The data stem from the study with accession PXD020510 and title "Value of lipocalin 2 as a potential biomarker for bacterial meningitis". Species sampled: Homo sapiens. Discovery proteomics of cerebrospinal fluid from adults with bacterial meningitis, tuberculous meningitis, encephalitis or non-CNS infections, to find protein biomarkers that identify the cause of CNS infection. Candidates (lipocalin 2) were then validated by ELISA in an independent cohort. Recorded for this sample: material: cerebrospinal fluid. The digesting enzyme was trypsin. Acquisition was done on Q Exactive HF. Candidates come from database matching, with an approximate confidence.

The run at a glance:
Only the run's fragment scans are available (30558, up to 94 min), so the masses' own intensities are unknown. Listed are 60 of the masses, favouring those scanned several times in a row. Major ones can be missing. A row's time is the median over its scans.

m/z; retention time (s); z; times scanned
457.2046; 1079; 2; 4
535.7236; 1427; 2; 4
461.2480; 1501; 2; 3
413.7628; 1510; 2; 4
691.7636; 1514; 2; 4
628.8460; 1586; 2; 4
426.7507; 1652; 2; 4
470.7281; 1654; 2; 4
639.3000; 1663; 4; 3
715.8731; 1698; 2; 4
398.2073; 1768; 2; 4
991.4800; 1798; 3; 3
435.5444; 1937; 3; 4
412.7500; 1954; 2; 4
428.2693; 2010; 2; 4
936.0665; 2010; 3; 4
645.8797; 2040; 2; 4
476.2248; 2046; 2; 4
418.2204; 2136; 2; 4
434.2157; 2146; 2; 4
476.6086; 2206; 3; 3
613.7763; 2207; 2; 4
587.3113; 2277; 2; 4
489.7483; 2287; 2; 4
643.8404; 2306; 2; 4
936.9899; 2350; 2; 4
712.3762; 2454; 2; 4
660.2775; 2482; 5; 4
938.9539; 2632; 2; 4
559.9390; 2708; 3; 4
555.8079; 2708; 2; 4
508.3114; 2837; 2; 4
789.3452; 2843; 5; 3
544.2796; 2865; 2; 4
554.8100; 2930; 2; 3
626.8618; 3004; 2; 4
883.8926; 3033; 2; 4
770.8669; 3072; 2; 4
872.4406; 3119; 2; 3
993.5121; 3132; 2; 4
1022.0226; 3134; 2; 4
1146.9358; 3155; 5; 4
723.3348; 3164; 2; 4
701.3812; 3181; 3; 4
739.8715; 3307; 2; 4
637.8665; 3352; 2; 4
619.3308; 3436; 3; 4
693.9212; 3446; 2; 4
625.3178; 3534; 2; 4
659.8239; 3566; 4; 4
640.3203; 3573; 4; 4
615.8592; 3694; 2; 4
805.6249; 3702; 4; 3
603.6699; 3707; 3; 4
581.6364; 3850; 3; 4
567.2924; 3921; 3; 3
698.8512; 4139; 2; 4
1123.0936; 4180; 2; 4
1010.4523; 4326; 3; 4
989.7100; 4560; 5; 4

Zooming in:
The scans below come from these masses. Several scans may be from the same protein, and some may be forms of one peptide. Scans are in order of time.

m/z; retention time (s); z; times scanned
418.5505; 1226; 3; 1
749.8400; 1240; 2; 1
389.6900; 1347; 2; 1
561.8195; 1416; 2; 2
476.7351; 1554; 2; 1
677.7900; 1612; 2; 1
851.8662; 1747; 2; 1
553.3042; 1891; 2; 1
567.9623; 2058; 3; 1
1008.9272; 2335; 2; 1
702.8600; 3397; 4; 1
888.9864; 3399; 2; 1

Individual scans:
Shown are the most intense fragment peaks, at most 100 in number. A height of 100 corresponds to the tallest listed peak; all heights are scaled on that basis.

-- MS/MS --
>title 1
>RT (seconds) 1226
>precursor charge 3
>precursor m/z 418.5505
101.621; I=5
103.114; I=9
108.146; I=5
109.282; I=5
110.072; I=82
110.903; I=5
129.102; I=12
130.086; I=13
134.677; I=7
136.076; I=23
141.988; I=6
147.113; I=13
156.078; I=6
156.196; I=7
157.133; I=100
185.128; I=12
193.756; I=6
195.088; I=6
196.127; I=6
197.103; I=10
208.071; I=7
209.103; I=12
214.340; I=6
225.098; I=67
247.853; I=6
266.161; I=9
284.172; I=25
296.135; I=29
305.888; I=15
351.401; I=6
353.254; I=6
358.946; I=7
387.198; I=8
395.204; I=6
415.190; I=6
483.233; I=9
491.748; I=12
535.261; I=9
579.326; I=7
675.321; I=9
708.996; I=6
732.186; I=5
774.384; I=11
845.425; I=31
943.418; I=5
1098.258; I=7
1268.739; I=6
Best match: ALSHAVNNYHK, secure
From: Apolipoprotein B-100 (APOB, P04114)
Labelled peaks: 157.133 a2; 110.072 imm(H); 225.098 internal SH; 845.425 y7; 296.135 internal SHA; 284.172 y2; 136.076 imm(Y); 147.113 y1; 130.086 y1-17; 209.103 internal HA; 185.128 b2; 491.748 y8^2; 129.102 y1-18; 774.384 y6; 197.103 internal SH-28; 675.321 y5; 535.261 y9^2; 483.233 y8-17^2; 266.161 y2-18; 579.326 b6; 395.204 b8-18^2

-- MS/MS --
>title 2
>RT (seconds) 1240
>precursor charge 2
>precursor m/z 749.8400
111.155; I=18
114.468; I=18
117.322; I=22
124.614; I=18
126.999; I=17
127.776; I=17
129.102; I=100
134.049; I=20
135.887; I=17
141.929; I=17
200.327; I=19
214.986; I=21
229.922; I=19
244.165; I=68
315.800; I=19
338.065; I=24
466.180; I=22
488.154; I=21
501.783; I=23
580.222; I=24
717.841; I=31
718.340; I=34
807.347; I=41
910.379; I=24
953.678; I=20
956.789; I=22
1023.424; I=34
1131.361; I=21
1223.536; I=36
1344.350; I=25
Best match: KM[+15.9949]TVTDQVNC[+119.0041]PK, uncertain
From: Apolipoprotein D (APOD, P05090), if the peptide is right
Labelled peaks: 129.102 y1-18; 244.165 y2; 807.347 y6; 1223.536 y10; 1023.424 y8; 718.340 precursor-64^2+i; 717.841 precursor-64^2; 580.222 y4; 466.180 y3

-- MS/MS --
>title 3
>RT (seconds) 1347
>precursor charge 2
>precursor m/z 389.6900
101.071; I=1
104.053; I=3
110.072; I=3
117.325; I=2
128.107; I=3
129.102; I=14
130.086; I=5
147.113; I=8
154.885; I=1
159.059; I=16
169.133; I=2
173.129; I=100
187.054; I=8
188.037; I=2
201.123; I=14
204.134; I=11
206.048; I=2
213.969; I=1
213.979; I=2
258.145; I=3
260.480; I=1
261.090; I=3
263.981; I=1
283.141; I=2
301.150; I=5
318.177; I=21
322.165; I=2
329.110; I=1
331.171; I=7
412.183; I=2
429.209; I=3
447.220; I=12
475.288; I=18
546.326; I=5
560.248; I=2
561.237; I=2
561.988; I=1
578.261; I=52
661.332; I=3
Best match: SLMENGK, secure
From: Apolipoprotein D (APOD, P05090)
Labelled peaks: 173.129 a2; 578.261 y5; 318.177 y3; 201.123 b2; 129.102 y1-18; 447.220 y4; 204.134 y2; 147.113 y1; 301.150 y3-17; 130.086 y1-17; 261.090 internal ME; 104.053 imm(M); 429.209 y4-18; 561.237 y5-17; 560.248 y5-18

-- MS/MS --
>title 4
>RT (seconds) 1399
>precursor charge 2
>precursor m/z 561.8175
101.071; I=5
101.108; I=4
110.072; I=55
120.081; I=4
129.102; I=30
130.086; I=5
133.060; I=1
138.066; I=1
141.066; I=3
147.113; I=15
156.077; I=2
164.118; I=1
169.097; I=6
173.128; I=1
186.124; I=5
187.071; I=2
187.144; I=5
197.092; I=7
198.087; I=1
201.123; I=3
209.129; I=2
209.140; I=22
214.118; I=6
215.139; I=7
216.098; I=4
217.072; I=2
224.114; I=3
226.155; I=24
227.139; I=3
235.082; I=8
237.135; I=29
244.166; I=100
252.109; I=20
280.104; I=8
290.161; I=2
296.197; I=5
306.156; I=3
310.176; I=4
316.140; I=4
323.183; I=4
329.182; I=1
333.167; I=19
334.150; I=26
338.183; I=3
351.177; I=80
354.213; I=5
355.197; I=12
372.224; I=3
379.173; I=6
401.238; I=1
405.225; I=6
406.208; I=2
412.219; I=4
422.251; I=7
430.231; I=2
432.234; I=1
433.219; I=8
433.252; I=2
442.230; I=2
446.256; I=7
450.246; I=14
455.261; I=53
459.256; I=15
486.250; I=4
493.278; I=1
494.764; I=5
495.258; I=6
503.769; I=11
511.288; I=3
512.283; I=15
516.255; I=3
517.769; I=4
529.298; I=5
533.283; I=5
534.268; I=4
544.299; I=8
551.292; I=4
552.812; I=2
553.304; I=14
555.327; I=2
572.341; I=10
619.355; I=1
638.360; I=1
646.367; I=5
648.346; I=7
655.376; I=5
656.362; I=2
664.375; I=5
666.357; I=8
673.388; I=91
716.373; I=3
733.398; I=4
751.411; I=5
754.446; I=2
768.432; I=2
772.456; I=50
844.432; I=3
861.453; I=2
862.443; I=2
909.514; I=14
Best match: VNHVTLSQPK, secure
From: Beta-2-microglobulin (B2M, P61769)
Labelled peaks: 244.166 y2; 673.388 y6; 351.177 b3; 110.072 imm(H); 455.261 y8^2; 772.456 y7; 129.102 y1-18; 237.135 internal HV; 334.150 b3-17; 226.155 y2-18; 209.140 internal HV-28; 252.109 internal NH; 333.167 b3-18; 459.256 y4; 512.283 y9^2; 147.113 y1; 553.304 precursor-17^2; 450.246 b4; 909.514 y8; 355.197 y3-17; 503.769 y9-17^2; 572.341 y5; 433.219 b4-17; 446.256 y8-18^2; 422.251 a4; 197.092 b2-17; 215.139 internal TL; 214.118 b2; 354.213 y3-18; 664.375 b6; 646.367 b6-18; 186.124 a2; 101.071 imm(Q); 655.376 y6-18; 130.086 y1-17; 187.144 internal TL-28; 751.411 b7; 533.283 b5-18; 323.183 a3; 551.292 b5; 216.098 internal SQ; 534.268 b5-17; 733.398 b7-18; 101.108 imm(K); 372.224 y3; 224.114 internal NH-28; 338.183 internal HVT; 227.139 y2-17; 201.123 internal VT; 862.443 b8-17; 861.453 b8-18; 754.446 y7-18; 656.362 y6-17; 552.812 precursor-18^2; 430.231 internal TLSQ; 442.230 y4-17; 401.238 internal VTLS; 173.128 internal VT-28; 198.087 internal SQ-18; 432.234 b4-18; 329.182 internal LSQ

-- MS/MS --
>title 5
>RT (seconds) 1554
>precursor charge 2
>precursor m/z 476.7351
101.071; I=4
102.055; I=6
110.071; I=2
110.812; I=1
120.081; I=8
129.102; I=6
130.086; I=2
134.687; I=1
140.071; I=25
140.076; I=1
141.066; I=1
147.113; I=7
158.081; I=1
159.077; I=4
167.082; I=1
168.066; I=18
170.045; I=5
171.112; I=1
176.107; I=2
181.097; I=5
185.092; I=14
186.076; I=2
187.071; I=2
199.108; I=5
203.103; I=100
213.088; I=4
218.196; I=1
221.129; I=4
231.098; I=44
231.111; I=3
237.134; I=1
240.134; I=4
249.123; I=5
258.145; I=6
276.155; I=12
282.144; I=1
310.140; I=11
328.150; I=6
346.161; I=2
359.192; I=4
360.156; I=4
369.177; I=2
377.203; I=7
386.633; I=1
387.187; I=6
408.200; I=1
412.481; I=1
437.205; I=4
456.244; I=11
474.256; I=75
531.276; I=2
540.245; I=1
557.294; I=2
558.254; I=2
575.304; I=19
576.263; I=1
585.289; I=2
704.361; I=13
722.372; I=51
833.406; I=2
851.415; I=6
Best match: TEFTPTEK, secure
From: Beta-2-microglobulin (B2M, P61769)
Labelled peaks: 203.103 a2; 474.256 y4; 722.372 y6; 231.098 b2; 575.304 y5; 704.361 y6-18; 276.155 y2; 456.244 y4-18; 310.140 internal PTE-18; 120.081 imm(F); 147.113 y1; 377.203 y3; 851.415 y7; 102.055 imm(E); 258.145 y2-18; 328.150 internal PTE; 129.102 y1-18; 199.108 internal TP; 181.097 internal TP-18; 249.123 internal FT; 221.129 internal FT-28; 360.156 b3-18; 359.192 y3-18; 213.088 b2-18; 231.111 internal FT-18; 833.406 y7-18; 130.086 y1-17; 557.294 y5-18; 558.254 b5-18; 576.263 b5; 171.112 internal TP-28

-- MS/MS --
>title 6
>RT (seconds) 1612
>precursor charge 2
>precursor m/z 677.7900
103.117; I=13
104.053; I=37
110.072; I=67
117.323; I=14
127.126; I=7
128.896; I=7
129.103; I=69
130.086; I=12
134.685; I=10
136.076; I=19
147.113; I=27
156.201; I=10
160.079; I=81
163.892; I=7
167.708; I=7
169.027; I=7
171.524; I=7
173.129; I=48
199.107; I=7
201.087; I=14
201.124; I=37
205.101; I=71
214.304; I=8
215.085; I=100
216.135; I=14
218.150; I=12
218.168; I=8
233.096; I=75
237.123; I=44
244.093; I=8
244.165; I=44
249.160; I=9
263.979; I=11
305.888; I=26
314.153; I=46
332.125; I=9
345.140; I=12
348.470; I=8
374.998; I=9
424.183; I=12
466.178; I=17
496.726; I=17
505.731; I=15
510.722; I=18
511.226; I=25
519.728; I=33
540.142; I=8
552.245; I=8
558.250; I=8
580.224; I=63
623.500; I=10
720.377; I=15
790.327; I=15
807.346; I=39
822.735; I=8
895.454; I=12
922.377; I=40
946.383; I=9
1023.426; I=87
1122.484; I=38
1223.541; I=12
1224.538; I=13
Best match: MTVTDQVNC[+119.0041]PK, uncertain
From: Apolipoprotein D (APOD, P05090), if the peptide is right
Labelled peaks: 215.085 b2-18; 1023.426 y8; 233.096 b2; 205.101 a2; 129.103 y1-18; 580.224 y4; 173.129 internal TV-28; 314.153 b3-18; 244.165 y2; 922.377 y7; 807.346 y6; 1122.484 y9; 201.124 internal TV; 104.053 imm(M); 147.113 y1; 466.178 y3; 790.327 y6-17; 1224.538 y10+i; 1223.541 y10; 130.086 y1-17; 345.140 internal TDQ; 244.093 internal DQ

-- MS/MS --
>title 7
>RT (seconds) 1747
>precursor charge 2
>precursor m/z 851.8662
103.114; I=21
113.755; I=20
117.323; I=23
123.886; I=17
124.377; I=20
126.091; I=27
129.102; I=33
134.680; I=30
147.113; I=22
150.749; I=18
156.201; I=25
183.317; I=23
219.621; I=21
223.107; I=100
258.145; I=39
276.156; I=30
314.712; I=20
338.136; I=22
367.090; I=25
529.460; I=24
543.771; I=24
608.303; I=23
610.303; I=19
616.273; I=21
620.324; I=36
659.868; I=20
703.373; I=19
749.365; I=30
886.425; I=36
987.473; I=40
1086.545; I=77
Best match: SYSCQVM[+15.9949]HEGSTVEK with an M+2 precursor, probable
From: Immunoglobulin lambda-like polypeptide 1 (IGLL1, P15814)
Labelled peaks: 223.107 a2; 258.145 y2-18; 886.425 y8; 620.324 y6; 129.102 y1-18; 276.156 y2; 749.365 y7; 147.113 y1; 338.136 b3

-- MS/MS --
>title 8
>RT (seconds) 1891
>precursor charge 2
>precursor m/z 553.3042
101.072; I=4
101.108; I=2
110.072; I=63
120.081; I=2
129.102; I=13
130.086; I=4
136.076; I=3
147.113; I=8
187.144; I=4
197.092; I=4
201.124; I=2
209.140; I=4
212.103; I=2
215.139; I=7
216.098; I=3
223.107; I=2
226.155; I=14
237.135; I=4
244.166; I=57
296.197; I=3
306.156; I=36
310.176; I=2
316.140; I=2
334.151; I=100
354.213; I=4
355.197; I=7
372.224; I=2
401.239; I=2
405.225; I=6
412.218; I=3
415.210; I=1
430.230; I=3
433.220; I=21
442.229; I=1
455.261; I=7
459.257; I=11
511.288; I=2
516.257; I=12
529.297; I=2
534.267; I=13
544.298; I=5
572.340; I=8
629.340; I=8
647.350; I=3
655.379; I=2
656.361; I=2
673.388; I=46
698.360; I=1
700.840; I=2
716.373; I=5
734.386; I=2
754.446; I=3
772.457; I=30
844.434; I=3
Compared with scan 4, the neutral mass is about 17.03 Da lighter. Shared peaks include scan 4's y1, y2, y3, y4, y5, y6, y7 and y8^2. Moved by the same mass: that scan's b2 to 197.092, b3 to 334.151, b4 to 433.220, b5 to 534.267, b6 to 647.350.
Best match: VN(-nh3)HVTLSQPK, favoured
From: Beta-2-microglobulin (B2M, P61769), if the peptide is right
Labelled peaks: 334.151 b3; 110.072 imm(H); 244.166 y2; 673.388 y6; 306.156 a3; 772.457 y7; 433.220 b4; 226.155 y2-18; 534.267 b5; 129.102 y1-18; 516.257 b5-18; 459.257 y4; 629.340 b6-18; 572.340 y5; 147.113 y1; 355.197 y3-17; 455.261 y8^2; 215.139 internal TL; 405.225 a4; 716.373 b7-18; 544.298 precursor-18^2; 101.072 imm(Q); 354.213 y3-18; 130.086 y1-17; 237.135 internal HV; 197.092 b2; 209.140 internal HV-28; 187.144 internal TL-28; 216.098 internal SQ; 647.350 b6; 430.230 internal TLSQ; 844.434 b8-18; 754.446 y7-18; 734.386 b7; 316.140 b3-18; 372.224 y3; 101.108 imm(K); 401.239 internal VTLS; 201.124 internal VT; 656.361 y6-17; 655.379 y6-18; 415.210 b4-18; 442.229 y4-17

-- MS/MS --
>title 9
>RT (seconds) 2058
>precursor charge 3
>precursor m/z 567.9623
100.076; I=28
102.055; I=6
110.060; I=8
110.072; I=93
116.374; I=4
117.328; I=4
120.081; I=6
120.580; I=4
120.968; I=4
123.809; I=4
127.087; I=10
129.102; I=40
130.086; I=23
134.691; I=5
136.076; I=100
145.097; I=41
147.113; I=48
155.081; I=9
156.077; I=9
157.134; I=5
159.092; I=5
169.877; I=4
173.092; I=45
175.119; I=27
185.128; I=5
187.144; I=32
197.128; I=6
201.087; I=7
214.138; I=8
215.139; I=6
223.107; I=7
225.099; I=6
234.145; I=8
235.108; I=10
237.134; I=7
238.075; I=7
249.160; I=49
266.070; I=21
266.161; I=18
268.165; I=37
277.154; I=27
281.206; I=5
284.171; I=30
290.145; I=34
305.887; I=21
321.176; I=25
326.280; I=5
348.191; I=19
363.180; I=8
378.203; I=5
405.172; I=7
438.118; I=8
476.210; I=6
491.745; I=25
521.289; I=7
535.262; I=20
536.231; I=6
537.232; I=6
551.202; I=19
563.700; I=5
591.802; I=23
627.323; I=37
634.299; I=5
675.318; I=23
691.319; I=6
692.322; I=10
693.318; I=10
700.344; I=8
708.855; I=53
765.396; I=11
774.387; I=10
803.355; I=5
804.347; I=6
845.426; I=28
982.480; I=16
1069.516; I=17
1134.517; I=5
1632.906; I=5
Relative to scan 1, the neutral mass is about 448.24 Da heavier. Recurring here: scan 1's y1, y2, y5, y6, y7, y8^2 and y9^2.
Best match: ATLYALSHAVNNYHK, secure
From: Apolipoprotein B-100 (APOB, P04114)
Labelled peaks: 136.076 imm(Y); 110.072 imm(H); 708.855 y12^2; 249.160 internal LY-28; 147.113 y1; 173.092 b2; 145.097 a2; 129.102 y1-18; 627.323 y11^2; 268.165 b3-18; 187.144 internal TL-28; 284.171 y2; 845.426 y7; 277.154 internal LY; 491.745 y8^2; 675.318 y5; 130.086 y1-17; 591.802 y10^2; 535.262 y9^2; 348.191 internal LYA; 266.161 y2-18; 1069.516 y9; 982.480 y8; 765.396 y13^2; 235.108 internal YA; 774.387 y6; 155.081 b2-18; 700.344 y12-17^2; 215.139 internal TL; 197.128 internal TL-18; 225.099 internal SH; 157.134 internal AL-28; 185.128 internal AL; 378.203 internal TLY

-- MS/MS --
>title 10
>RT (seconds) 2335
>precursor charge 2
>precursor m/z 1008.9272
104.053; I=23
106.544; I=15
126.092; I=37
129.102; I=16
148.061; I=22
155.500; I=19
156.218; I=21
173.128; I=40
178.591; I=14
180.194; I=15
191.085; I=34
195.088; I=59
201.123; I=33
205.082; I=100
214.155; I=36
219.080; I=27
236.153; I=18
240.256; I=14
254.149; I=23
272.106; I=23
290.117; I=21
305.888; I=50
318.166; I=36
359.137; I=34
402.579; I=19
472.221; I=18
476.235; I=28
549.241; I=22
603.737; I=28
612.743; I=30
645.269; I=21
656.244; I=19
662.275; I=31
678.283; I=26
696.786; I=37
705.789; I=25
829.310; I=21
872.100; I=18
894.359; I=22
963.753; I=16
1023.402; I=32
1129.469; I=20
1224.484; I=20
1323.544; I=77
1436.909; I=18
Best match: GHPQEESEESNVSMASLGE, secure
From: Secretogranin-1 (CHGB, P05060)
Labelled peaks: 205.082 y2; 1323.544 b12; 195.088 b2; 173.128 internal SL-28; 696.786 b13-18^2; 318.166 y3; 191.085 internal SM-28; 201.123 internal SL; 1023.402 b9; 662.275 b12^2; 612.743 b11^2; 603.737 b11-18^2; 476.235 y5; 219.080 internal SM; 678.283 b6; 705.789 b13^2; 104.053 imm(M); 272.106 internal SMA-18; 549.241 b5; 894.359 b8; 148.061 y1; 290.117 internal SMA; 1224.484 b11

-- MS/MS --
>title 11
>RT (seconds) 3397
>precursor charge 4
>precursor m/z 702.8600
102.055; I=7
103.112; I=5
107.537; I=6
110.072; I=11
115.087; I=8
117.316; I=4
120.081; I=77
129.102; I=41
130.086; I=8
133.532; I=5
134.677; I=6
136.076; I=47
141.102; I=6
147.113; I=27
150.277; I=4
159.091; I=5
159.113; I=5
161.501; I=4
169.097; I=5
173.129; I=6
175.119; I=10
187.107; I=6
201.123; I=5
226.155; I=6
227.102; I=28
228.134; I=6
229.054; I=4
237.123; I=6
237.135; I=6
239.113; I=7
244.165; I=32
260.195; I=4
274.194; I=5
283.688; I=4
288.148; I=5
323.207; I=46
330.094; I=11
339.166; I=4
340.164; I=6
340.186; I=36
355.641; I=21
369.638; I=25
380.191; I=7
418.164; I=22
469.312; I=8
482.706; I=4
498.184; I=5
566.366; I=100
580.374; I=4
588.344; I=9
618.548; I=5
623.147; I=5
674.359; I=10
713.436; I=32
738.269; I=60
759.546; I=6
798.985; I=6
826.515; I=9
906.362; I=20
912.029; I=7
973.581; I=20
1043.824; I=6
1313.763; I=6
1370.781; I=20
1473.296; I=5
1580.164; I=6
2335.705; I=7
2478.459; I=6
Best match: KCCVECPPCPAPPVAGPSVFLFPPKPK, probable
From: Immunoglobulin heavy constant gamma 2 (IGHG2, P01859)
Labelled peaks: 566.366 y5; 120.081 imm(F); 323.207 internal PPK; 129.102 y1-18; 244.165 y2; 713.436 y6; 147.113 y1; 973.581 y8; 826.515 y7; 130.086 y1-17; 469.312 y4; 102.055 imm(E); 226.155 y2-18; 228.134 internal VAG; 1313.763 y12; 283.688 y5^2

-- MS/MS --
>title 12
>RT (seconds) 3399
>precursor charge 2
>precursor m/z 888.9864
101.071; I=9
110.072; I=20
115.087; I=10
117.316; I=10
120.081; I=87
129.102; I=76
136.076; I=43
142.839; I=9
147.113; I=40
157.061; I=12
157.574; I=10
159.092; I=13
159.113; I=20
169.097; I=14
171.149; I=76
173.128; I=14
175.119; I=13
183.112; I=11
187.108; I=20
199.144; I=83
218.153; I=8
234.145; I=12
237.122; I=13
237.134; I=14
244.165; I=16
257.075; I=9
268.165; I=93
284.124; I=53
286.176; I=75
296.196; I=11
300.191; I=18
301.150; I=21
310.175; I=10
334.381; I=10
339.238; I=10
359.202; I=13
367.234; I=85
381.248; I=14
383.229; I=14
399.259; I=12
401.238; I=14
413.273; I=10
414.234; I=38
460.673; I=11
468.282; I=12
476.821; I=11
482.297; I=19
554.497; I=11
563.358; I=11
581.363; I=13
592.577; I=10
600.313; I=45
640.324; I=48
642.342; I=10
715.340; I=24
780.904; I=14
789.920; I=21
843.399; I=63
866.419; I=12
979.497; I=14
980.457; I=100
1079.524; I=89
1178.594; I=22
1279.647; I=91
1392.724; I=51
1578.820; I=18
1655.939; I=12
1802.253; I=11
Best match: VVSVLTVVHQDWLN(-nh3)GK, outside chance
From: Immunoglobulin heavy constant gamma 2 (IGHG2, P01859), if the peptide is right
Labelled peaks: 980.457 y8; 268.165 b3-18; 1279.647 y11; 1079.524 y9; 367.234 b4-18; 199.144 b2; 129.102 y1-18; 171.149 a2; 286.176 b3; 843.399 y7; 284.124 y3-17; 1392.724 y12; 640.324 y11^2; 600.313 y5; 147.113 y1; 414.234 y4; 715.340 y6; 1178.594 y10; 789.920 y14^2; 301.150 y3; 187.108 y2-17; 110.072 imm(H); 300.191 internal SVL; 1578.820 y14; 780.904 y14-18^2; 237.134 internal VH; 401.238 internal SVLT; 159.092 imm(W); 581.363 b6-18; 399.259 internal VSVL; 413.273 internal VLTV; 101.071 imm(Q)

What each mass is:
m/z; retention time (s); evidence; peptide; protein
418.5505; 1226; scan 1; ALSHAVNNYHK; APOB
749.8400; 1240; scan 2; KM[+15.9949]TVTDQVNC[+119.0041]PK (only a guess); APOD, if the peptide is right
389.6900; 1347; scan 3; SLMENGK; APOD
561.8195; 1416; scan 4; VNHVTLSQPK; B2M
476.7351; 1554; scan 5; TEFTPTEK; B2M
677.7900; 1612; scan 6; MTVTDQVNC[+119.0041]PK (only a guess); APOD, if the peptide is right
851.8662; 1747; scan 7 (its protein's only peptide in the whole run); SYSCQVM[+15.9949]HEGSTVEK with an M+2 precursor; IGLL1 (rests on one peptide)
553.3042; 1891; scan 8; VN(-nh3)HVTLSQPK (uncertain); B2M, if the peptide is right
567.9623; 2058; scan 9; ATLYALSHAVNNYHK; APOB
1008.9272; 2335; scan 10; GHPQEESEESNVSMASLGE; CHGB
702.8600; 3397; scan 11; KCCVECPPCPAPPVAGPSVFLFPPKPK; IGHG2
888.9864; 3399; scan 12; VVSVLTVVHQDWLN(-nh3)GK (only a guess); IGHG2, if the peptide is right

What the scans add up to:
- Scans 1 and 9: 2 peptides of Apolipoprotein B-100 (APOB, P04114). These scans cover residues 440-454 of its 4563 residues.
- Scans 4 and 5: 2 peptides of Beta-2-microglobulin (B2M, P61769). These scans cover residues 88-95 and 102-111 of its 119 residues. Scan 8 may belong here too.